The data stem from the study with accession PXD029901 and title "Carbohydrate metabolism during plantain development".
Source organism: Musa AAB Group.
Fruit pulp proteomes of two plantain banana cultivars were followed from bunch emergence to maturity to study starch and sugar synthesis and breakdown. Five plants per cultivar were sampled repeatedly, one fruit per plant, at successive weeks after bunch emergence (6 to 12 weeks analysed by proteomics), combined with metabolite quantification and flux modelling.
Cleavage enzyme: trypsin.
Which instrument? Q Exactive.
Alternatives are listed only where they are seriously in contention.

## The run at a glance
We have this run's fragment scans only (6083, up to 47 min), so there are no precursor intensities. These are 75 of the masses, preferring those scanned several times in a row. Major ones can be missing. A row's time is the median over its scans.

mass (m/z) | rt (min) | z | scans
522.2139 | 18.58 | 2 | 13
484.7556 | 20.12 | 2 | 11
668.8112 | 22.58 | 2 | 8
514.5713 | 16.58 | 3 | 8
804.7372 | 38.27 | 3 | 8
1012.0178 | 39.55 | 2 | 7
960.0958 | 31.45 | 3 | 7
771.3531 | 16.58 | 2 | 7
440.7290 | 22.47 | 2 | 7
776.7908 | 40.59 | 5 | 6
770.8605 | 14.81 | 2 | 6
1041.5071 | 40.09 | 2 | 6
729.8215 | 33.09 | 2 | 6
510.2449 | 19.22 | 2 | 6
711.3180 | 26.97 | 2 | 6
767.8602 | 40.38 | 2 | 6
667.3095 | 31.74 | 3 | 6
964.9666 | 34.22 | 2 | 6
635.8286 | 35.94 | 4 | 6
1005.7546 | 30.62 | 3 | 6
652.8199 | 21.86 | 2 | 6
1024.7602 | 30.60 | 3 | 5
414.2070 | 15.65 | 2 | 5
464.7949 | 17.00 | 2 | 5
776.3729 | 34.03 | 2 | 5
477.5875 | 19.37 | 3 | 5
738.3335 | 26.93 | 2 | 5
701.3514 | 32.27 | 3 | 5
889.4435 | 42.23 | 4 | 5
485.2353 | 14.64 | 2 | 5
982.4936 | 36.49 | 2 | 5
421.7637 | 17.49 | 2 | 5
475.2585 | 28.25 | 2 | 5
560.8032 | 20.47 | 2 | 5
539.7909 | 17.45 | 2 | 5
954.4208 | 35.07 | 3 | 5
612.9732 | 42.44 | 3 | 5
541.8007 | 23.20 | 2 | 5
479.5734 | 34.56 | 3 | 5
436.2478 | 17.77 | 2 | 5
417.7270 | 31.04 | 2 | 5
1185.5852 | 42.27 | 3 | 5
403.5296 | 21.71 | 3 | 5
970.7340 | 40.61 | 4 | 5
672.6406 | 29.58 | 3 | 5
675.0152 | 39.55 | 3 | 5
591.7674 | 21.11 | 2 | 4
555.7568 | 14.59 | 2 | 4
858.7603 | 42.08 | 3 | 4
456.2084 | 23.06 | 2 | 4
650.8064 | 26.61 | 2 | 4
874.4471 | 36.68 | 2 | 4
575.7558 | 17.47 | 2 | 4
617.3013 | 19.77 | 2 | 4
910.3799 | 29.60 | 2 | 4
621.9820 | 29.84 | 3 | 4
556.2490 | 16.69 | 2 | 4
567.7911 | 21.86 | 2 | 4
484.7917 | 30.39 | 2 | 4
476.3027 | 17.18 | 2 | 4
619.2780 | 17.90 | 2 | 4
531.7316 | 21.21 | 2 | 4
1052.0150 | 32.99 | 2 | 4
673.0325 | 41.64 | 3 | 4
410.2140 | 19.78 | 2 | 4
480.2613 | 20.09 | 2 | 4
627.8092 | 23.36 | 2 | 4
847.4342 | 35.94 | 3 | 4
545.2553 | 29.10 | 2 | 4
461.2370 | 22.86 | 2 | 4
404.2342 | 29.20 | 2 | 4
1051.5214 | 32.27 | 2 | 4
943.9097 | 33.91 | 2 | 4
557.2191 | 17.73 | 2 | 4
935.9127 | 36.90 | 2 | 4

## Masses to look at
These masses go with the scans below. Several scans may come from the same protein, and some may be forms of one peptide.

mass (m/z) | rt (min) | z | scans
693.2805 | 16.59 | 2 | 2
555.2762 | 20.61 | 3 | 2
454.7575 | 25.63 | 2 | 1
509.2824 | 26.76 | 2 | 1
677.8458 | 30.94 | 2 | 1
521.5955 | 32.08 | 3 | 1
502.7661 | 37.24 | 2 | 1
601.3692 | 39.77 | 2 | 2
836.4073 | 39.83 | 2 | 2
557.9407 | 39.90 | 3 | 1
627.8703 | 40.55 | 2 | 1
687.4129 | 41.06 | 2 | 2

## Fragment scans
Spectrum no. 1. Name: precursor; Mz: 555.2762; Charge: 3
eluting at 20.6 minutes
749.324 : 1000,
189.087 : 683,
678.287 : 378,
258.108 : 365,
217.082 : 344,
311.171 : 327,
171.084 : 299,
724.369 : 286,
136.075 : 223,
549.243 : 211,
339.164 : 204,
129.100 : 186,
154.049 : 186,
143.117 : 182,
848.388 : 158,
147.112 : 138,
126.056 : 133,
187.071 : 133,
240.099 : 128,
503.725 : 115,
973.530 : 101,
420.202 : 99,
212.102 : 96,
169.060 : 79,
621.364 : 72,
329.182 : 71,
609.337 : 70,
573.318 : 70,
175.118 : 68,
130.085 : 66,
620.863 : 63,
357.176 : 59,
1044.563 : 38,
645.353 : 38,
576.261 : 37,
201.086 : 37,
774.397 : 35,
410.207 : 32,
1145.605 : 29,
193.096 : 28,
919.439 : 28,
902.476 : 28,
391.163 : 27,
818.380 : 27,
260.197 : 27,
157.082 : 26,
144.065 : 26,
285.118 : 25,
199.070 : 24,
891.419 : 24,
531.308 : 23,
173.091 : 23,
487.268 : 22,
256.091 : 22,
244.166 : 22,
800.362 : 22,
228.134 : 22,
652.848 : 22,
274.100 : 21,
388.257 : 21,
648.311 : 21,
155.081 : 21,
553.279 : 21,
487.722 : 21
Proposed peptide: SEGSSATAAKEEQQLK
Probability: 99%
From: Heat shock protein (MUK42_03347, A0A9E7H7G6, Musa troglodytarum)
Peak annotations: 129.100 y1-H2O+, 130.085 y1-NH3+, 147.112 y1+, 189.087 a2+, 199.070 b2-H2O+, 217.082 b2+, 256.091 b3-H2O+, 260.197 y2+, 274.100 b3+, 311.171 int. AKE-H2O, 329.182 int. AKE, 388.257 y3+, 487.268 y8++, 573.318 y10++, 645.353 y5+, 724.369 y14++, 774.397 y6+, 973.530 y8+, 1044.563 y9+, 1145.605 y10+

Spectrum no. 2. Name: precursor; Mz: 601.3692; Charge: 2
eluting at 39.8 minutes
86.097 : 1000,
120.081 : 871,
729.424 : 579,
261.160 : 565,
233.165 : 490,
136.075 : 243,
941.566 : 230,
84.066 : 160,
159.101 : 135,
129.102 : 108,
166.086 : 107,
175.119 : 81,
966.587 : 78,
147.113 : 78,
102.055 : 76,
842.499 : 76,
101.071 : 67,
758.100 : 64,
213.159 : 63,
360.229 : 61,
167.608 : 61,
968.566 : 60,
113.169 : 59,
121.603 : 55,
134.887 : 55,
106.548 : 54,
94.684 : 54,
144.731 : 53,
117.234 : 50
Proposed peptide: FLVLPSLLSGR
Probability: 90%
From: a variant or close relative of (wild Malaysian banana) hypothetical protein (GSMUA_184180.1, A0A804JQ09, Musa acuminata)
Peak annotations: 86.097 immonium L/I, 120.081 immonium F, 175.119 y1+, 213.159 int. LV, 233.165 a2+, 261.160 b2+, 360.229 b3+, 729.424 y7+, 842.499 y8+, 941.566 y9+

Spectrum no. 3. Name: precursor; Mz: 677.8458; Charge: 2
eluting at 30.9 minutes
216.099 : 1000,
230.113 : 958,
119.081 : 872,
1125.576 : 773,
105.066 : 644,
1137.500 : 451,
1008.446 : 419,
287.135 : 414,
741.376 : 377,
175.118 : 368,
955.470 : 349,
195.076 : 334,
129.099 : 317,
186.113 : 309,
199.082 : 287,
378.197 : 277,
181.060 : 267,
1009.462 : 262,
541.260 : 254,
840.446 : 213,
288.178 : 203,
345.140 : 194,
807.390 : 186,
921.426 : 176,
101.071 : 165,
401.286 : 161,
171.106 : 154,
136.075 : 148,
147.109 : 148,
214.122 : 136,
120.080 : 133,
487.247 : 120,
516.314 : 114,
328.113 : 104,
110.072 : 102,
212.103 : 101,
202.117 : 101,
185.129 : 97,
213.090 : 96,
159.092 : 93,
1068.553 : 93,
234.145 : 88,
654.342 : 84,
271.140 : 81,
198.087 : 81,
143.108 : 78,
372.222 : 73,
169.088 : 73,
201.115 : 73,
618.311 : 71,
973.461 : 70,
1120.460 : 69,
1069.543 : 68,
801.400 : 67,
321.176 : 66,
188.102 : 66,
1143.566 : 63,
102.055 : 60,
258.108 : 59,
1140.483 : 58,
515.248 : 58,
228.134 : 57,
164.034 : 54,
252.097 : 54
Proposed peptide: TQGLDVSLYGSSK
Probability: 99%
From: (wild Malaysian banana) hypothetical protein (GSMUA_338080.1, A0A804K2S8, Musa acuminata)
Peak annotations: 101.071 immonium Q, 136.075 immonium Y, 202.117 a2+, 212.103 b2-H2O+, 230.113 b2+, 234.145 y2+, 287.135 b3+, 321.176 y3+, 378.197 y4+, 487.247 a5+, 515.248 b5+, 541.260 y5+, 618.311 y12-H2O++, 654.342 y6+, 741.376 y7+, 840.446 y8+, 955.470 y9+, 1068.553 y10+, 1125.576 y11+
Likely co-fragmented peptide: SQESNMC(cam)DLLR [z=2] - 175.118 y1+, 216.099 b2+, 345.140 b3+, 401.286 y3+, 516.314 y4+, 921.426 y7+, 1137.500 y9+

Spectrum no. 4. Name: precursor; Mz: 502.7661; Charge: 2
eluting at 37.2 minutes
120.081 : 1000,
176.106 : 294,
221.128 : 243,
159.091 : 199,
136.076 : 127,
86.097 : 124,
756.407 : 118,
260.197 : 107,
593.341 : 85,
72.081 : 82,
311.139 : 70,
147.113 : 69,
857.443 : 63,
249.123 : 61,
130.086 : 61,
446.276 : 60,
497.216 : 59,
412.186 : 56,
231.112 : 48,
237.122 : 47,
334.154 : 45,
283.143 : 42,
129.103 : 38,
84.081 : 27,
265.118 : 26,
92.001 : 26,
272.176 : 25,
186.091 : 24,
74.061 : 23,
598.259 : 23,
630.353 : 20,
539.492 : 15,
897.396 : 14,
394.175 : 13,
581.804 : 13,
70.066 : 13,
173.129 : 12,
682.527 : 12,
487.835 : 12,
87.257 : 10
Proposed peptide: FTYFWIK
Probability: 99%
From: (wild Malaysian banana) hypothetical protein (GSMUA_338080.1, A0A804K2S8, Musa acuminata)
Peak annotations: 74.061 immonium T, 84.081 immonium K-NH3, 86.097 immonium L/I, 120.081 immonium F, 129.103 y1-H2O+, 130.086 y1-NH3+, 136.076 immonium Y, 147.113 y1+, 159.091 immonium W, 221.128 a2+, 231.112 b2-H2O+, 237.122 int. TY-CO, 249.123 b2+, 260.197 y2+, 265.118 int. TY, 283.143 int. YF-CO, 311.139 int. YF, 334.154 int. FW, 394.175 b3-H2O+, 412.186 b3+, 446.276 y3+, 497.216 int. YFW, 593.341 y4+, 756.407 y5+

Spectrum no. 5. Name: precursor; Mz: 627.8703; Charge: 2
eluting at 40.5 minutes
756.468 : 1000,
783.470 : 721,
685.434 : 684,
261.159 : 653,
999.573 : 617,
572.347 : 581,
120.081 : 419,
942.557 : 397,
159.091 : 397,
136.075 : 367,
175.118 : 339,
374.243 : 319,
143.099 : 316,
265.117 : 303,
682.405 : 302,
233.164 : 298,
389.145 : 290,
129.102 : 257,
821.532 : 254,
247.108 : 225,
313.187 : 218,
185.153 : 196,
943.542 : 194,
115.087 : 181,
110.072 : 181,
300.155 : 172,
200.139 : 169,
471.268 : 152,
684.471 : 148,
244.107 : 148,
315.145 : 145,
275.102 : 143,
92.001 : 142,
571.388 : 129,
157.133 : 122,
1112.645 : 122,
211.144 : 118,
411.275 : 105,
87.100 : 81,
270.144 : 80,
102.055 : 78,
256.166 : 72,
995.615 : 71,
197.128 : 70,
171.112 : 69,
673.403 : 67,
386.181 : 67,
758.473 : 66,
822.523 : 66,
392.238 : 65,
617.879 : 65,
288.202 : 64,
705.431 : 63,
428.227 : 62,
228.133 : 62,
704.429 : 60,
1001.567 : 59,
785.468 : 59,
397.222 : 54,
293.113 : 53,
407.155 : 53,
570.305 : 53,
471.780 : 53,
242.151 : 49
Proposed peptide: AALGWALGNLLR
Probability: 99%
From: (wild Malaysian banana) hypothetical protein (GSMUA_199630.1, A0A8D7FE95, Musa acuminata)
Peak annotations: 115.087 a2+, 159.091 immonium W, 175.118 y1+, 242.151 int. ALG, 256.166 b3+, 288.202 y2+, 313.187 b4+, 315.145 int. GWA, 428.227 int. ALGW, 471.780 y8++, 570.305 b6+, 572.347 y5+, 685.434 y6+, 756.468 y7+, 942.557 y8+, 999.573 y9+, 1112.645 y10+

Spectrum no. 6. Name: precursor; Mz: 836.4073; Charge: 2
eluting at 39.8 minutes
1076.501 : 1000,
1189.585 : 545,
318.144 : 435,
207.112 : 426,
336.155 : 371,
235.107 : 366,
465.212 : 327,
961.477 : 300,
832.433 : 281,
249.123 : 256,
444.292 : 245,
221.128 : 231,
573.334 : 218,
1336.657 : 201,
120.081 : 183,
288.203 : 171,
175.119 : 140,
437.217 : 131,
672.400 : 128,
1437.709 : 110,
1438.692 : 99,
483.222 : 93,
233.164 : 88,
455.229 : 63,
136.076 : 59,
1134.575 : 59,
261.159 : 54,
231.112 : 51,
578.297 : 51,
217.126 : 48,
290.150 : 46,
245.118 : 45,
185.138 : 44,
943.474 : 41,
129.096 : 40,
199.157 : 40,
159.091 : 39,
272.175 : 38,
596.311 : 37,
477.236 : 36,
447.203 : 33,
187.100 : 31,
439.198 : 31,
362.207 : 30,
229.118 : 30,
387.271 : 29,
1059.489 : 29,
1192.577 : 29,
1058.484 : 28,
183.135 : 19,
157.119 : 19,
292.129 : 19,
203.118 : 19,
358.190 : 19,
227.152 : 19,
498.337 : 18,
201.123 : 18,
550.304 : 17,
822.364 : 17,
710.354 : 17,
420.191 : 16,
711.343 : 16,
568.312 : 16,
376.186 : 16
Proposed peptide: SFTFIDEC(cam)VEGVLR
Probability: 99%
From: (wild Malaysian banana) hypothetical protein (GSMUA_338080.1, A0A804K2S8, Musa acuminata)
Peak annotations: 120.081 immonium F, 175.119 y1+, 201.123 int. ID-CO, 207.112 a2+, 221.128 int. FT-CO, 229.118 int. ID, 231.112 int. FT-H2O, 233.164 int. FI-CO, 235.107 b2+, 249.123 int. FT, 261.159 int. FI, 288.203 y2+, 318.144 b3-H2O+, 336.155 b3+, 362.207 int. TFI, 376.186 int. FID, 387.271 y3+, 444.292 y4+, 455.229 a4+, 465.212 b4-H2O+, 477.236 int. TFID, 483.222 b4+, 568.312 a5+, 573.334 y5+, 578.297 b5-H2O+, 596.311 b5+, 672.400 y6+, 710.354 y12-H2O++, 822.364 b7-H2O+, 832.433 y7+, 961.477 y8+, 1058.484 y9-H2O+, 1059.489 y9-H2O+ M+1, 1076.501 y9+, 1189.585 y10+, 1336.657 y11+, 1437.709 y12+

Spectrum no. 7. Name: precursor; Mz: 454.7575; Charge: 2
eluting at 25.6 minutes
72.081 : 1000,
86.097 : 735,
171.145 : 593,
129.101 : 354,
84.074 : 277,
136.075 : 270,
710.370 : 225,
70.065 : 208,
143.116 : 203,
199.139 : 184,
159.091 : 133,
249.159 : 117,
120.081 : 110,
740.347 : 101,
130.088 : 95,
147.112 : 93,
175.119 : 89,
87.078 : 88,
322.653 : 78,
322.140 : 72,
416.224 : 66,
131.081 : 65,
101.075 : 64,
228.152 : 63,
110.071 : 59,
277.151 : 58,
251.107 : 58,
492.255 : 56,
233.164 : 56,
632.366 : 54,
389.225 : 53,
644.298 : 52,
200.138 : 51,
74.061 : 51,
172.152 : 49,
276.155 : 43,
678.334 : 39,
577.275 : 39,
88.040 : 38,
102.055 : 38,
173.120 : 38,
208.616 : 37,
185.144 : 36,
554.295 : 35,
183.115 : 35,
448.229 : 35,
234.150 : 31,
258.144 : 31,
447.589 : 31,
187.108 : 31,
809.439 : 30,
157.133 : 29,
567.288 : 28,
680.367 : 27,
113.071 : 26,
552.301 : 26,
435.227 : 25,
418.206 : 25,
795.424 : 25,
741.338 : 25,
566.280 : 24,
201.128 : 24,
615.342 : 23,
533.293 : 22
Proposed peptide: VVSAYLEK
Probability: 80%
Also possible: IYVVDTAK (15%)
Peak annotations for the first candidate: 72.081 immonium V, 86.097 immonium L/I, 102.055 immonium E, 129.101 y1-H2O+, 130.088 y1-NH3+, 136.075 immonium Y, 147.112 y1+, 258.144 y2-H2O+, 276.155 y2+, 322.140 int. SAY, 552.301 y4+, 615.342 b6-H2O+, 710.370 y6+, 809.439 y7+

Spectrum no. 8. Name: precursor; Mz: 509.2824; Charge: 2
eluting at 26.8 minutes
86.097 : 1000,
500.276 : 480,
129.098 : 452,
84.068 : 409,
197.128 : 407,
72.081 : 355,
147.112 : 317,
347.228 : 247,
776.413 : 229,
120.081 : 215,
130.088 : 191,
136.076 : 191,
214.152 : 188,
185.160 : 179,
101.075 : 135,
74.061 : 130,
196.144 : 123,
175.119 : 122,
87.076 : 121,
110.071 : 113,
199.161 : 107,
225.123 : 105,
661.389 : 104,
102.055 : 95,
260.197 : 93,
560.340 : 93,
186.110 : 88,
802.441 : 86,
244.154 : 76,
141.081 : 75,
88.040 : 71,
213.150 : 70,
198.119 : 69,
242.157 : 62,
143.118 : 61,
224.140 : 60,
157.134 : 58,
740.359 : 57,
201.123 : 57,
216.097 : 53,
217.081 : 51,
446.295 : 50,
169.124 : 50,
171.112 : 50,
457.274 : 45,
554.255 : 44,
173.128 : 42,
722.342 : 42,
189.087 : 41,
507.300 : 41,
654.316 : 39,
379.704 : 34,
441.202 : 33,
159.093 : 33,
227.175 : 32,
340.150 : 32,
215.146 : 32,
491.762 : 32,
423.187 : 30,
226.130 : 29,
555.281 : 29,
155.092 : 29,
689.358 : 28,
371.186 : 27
Proposed peptide: QLDTNVSLK
Probability: 99%
From: (wild Malaysian banana) hypothetical protein (GSMUA_338080.1, A0A804K2S8, Musa acuminata)
Peak annotations: 72.081 immonium V, 74.061 immonium T, 86.097 immonium L/I, 88.040 immonium D, 130.088 y1-NH3+, 147.112 y1+, 173.128 int. SL-CO, 189.087 int. DT-CO, 201.123 int. SL, 214.152 a2+, 216.097 int. TN, 217.081 int. DT, 224.140 b2-H2O+, 225.123 b2-NH3+, 260.197 y2+, 340.150 b3-NH3+, 347.228 y3+, 379.704 y7-H2O++, 441.202 b4-NH3+, 446.295 y4+, 500.276 precursor-H2O++, 554.255 b5-H2O+, 560.340 y5+, 661.389 y6+, 740.359 b7-H2O+, 776.413 y7+

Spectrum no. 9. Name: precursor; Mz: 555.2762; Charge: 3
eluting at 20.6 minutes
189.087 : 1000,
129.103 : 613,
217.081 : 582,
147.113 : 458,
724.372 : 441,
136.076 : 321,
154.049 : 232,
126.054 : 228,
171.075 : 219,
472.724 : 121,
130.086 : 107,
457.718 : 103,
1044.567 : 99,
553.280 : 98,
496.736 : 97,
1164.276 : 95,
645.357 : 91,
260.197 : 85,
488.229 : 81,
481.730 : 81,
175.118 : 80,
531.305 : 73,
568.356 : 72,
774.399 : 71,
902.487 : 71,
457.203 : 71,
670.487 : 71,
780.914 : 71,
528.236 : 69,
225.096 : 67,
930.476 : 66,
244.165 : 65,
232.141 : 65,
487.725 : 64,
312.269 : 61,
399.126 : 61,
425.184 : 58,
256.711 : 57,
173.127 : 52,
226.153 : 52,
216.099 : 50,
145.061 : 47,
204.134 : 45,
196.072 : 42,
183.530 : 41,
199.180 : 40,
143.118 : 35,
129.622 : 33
Same precursor as scan 1 and at about the same time. Recurring here: that scan's b2+, y1+, y2+, y5+, y6+, y9+ and y14++.
Proposed peptide: SEGSSATAAKEEQQLK
Probability: 90%
From: Heat shock protein (MUK42_03347, A0A9E7H7G6, Musa troglodytarum)
Peak annotations: 129.103 y1-H2O+, 130.086 y1-NH3+, 145.061 int. GS, 147.113 y1+, 189.087 a2+, 217.081 b2+, 260.197 y2+, 645.357 y5+, 724.372 y14++, 774.399 y6+, 902.487 y7+, 1044.567 y9+

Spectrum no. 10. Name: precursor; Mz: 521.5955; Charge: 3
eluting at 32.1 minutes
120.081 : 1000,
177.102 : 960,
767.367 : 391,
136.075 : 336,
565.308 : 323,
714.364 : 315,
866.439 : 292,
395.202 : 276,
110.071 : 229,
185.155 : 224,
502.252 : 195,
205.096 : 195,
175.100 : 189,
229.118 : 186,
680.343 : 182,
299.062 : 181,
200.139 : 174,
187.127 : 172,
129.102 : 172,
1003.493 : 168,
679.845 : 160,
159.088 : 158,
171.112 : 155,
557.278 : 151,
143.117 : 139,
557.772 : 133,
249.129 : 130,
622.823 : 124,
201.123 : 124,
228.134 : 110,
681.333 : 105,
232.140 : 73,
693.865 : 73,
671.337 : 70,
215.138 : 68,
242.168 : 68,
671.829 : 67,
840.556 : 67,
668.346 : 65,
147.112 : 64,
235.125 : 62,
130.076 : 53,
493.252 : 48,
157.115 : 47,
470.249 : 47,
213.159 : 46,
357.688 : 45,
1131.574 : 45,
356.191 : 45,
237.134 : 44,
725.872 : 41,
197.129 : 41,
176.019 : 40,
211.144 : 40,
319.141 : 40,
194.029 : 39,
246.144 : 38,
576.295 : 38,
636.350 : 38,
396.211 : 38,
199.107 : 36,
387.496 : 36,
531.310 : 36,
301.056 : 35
Proposed peptide: GFNLQHVSDGLYGR
Probability: 99%
From: (wild Malaysian banana) hypothetical protein (GSMUA_184180.1, A0A804JQ09, Musa acuminata)
Peak annotations: 110.071 immonium H, 120.081 immonium F, 136.075 immonium Y, 143.117 int. GL-CO, 171.112 int. GL, 177.102 a2+, 200.139 int. NL-CO, 205.096 b2+, 228.134 int. NL, 232.140 y2+, 237.134 int. HV, 319.141 b3+, 356.191 int. NLQ, 395.202 y3+, 493.252 y9-H2O++, 502.252 y9++, 557.278 y10-H2O++, 557.772 y10-NH3++, 565.308 y5+, 622.823 y11++, 671.337 y12-NH3++, 679.845 y12++, 680.343 y6+, 767.367 y7+, 866.439 y8+, 1003.493 y9+, 1131.574 y10+

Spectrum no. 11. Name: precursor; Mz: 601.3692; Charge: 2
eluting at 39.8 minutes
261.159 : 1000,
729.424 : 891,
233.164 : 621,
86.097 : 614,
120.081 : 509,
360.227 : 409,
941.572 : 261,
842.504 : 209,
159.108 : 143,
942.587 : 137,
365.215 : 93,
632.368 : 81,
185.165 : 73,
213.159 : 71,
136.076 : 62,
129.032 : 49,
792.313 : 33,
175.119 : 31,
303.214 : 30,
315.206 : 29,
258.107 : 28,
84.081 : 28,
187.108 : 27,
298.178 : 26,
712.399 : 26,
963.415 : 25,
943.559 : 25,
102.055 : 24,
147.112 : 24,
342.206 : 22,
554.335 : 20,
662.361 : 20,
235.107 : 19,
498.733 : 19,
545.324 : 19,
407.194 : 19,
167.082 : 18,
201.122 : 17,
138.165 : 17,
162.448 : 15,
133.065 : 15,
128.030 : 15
The same precursor as scan 2 and at about the same time. Shared peaks include that scan's b2+, b3+, y1+, y7+, y8+ and y9+.
Proposed peptide: FLVLPSLLSGR
Probability: 99%
From: a variant or close relative of (wild Malaysian banana) hypothetical protein (GSMUA_184180.1, A0A804JQ09, Musa acuminata)
Peak annotations: 86.097 immonium L/I, 120.081 immonium F, 175.119 y1+, 185.165 int. LV-CO, 201.122 int. SL, 213.159 int. LV, 233.164 a2+, 261.159 b2+, 298.178 int. LPS, 360.227 b3+, 365.215 y7++, 632.368 y6+, 712.399 y7-NH3+, 729.424 y7+, 842.504 y8+, 941.572 y9+

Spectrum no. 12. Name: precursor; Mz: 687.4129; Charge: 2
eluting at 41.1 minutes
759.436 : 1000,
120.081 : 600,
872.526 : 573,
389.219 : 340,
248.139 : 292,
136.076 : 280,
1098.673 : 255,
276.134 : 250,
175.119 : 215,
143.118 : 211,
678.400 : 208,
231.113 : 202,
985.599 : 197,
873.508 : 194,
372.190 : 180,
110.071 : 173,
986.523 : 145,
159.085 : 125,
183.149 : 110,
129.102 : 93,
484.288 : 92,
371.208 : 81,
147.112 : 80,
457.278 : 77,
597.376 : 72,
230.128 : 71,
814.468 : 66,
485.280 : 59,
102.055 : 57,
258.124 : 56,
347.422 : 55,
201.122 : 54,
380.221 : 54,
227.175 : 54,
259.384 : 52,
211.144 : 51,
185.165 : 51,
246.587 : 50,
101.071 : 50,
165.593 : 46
Proposed peptide: QFLILPSLLSSR
Probability: 90%
From: (wild Malaysian banana) hypothetical protein (GSMUA_184180.1, A0A804JQ09, Musa acuminata)
Peak annotations: 101.071 a1+, 120.081 immonium F, 175.119 y1+, 183.149 int. LP-CO, 201.122 int. SL, 211.144 int. LP, 227.175 int. LI, 248.139 a2+, 258.124 b2-H2O+, 276.134 b2+, 371.208 b3-H2O+, 372.190 b3-NH3+, 380.221 y7++, 389.219 b3+, 484.288 b4-H2O+, 485.280 b4-NH3+, 597.376 b5-H2O+, 678.400 precursor-H2O++, 759.436 y7+, 872.526 y8+, 985.599 y9+

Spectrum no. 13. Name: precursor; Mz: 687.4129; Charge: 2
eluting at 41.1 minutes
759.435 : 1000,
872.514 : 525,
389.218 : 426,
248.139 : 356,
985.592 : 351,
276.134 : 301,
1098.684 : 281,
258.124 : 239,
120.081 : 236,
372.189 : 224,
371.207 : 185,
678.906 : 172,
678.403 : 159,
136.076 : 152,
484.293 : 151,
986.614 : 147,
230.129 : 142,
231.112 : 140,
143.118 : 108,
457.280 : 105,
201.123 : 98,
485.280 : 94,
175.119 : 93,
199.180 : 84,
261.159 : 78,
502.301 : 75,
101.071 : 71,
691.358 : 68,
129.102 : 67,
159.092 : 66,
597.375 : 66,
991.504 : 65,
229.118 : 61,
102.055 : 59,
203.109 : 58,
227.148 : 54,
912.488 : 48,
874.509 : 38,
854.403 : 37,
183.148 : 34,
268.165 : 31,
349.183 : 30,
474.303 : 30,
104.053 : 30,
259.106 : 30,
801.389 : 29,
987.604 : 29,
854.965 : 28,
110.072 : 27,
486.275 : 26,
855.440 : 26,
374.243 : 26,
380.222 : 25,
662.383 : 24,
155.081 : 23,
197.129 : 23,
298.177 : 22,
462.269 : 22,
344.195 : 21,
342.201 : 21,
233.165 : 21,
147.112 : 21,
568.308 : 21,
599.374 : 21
The same precursor as scan 12 and at about the same time. Recurring here: scan 12's b2+, b3+, y1+, y7+, y7++, y8+ and y9+.
Proposed peptide: QFLILPSLLSSR
Probability: 99%
From: (wild Malaysian banana) hypothetical protein (GSMUA_184180.1, A0A804JQ09, Musa acuminata)
Peak annotations: 101.071 a1+, 120.081 immonium F, 175.119 y1+, 201.123 int. SL, 233.165 int. FL-CO, 248.139 a2+, 258.124 b2-H2O+, 259.106 b2-NH3+, 261.159 int. FL, 276.134 b2+, 298.177 int. LPS, 349.183 y3+, 371.207 b3-H2O+, 372.189 b3-NH3+, 374.243 int. FLI, 380.222 y7++, 389.218 b3+, 462.269 y4+, 474.303 a4+, 484.293 b4-H2O+, 485.280 b4-NH3+, 502.301 b4+, 597.375 b5-H2O+, 662.383 y6+, 678.403 precursor-H2O++, 678.906 precursor-NH3++, 759.435 y7+, 872.514 y8+, 985.592 y9+, 1098.684 y10+

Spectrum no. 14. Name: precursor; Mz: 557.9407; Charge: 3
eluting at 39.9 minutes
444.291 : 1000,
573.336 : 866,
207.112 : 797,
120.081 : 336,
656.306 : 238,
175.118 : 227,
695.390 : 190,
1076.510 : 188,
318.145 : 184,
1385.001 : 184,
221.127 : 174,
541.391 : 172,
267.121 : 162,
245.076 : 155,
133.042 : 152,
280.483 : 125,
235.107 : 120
The same neutral mass as scan 6, in a different charge state and at about the same time. Recurring here: scan 6's b2+, y1+, y4+, y5+ and y9+.
Proposed peptide: SFTFIDEC(cam)VEGVLR
Probability: 90%
From: (wild Malaysian banana) hypothetical protein (GSMUA_338080.1, A0A804K2S8, Musa acuminata)
Peak annotations: 120.081 immonium F, 133.042 immonium C(cam), 175.118 y1+, 207.112 a2+, 235.107 b2+, 245.076 int. DE, 318.145 b3-H2O+, 444.291 y4+, 573.336 y5+, 1076.510 y9+

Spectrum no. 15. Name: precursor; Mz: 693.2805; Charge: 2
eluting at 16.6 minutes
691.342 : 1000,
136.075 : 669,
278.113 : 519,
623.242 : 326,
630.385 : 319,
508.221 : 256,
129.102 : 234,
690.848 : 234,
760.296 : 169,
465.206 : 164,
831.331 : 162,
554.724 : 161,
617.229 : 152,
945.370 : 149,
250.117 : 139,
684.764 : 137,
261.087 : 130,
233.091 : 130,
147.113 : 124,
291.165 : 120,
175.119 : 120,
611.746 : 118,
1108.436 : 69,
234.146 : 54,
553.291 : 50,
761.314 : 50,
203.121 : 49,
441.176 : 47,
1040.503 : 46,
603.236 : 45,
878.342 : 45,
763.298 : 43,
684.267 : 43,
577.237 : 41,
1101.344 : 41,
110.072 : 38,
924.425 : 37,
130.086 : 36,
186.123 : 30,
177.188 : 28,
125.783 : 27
Proposed peptide: no peptide assigned

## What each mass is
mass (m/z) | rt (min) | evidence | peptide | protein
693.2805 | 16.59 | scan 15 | unknown | -
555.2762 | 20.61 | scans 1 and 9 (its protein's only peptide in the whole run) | SEGSSATAAKEEQQLK | Heat shock protein (A0A9E7H7G6) (rests on one peptide)
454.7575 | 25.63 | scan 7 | VVSAYLEK (uncertain) | -
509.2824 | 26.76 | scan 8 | QLDTNVSLK | (wild Malaysian banana) hypothetical protein (A0A804K2S8)
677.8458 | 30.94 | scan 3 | TQGLDVSLYGSSK | (wild Malaysian banana) hypothetical protein (A0A804K2S8)
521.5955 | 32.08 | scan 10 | GFNLQHVSDGLYGR | (wild Malaysian banana) hypothetical protein (A0A804JQ09)
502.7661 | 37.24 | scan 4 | FTYFWIK | (wild Malaysian banana) hypothetical protein (A0A804K2S8)
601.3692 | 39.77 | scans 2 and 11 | FLVLPSLLSGR | a variant or close relative of (wild Malaysian banana) hypothetical protein (A0A804JQ09)
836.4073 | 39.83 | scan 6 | SFTFIDEC(cam)VEGVLR | (wild Malaysian banana) hypothetical protein (A0A804K2S8)
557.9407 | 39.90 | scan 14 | SFTFIDEC(cam)VEGVLR | (wild Malaysian banana) hypothetical protein (A0A804K2S8)
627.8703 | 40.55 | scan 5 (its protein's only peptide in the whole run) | AALGWALGNLLR | (wild Malaysian banana) hypothetical protein (A0A8D7FE95) (rests on one peptide)
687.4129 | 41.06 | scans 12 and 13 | QFLILPSLLSSR | (wild Malaysian banana) hypothetical protein (A0A804JQ09)

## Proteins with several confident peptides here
- Scans 2, 10, 11, 12 and 13: 3 peptides of (wild Malaysian banana) hypothetical protein (GSMUA_184180.1, A0A804JQ09, Musa acuminata) or of its close relatives.
- Scans 3, 4, 6, 8 and 14: 4 peptides of (wild Malaysian banana) hypothetical protein (GSMUA_338080.1, A0A804K2S8, Musa acuminata). These scans cover residues 154-162, 245-258, 332-338 and 346-358 of its 378 residues.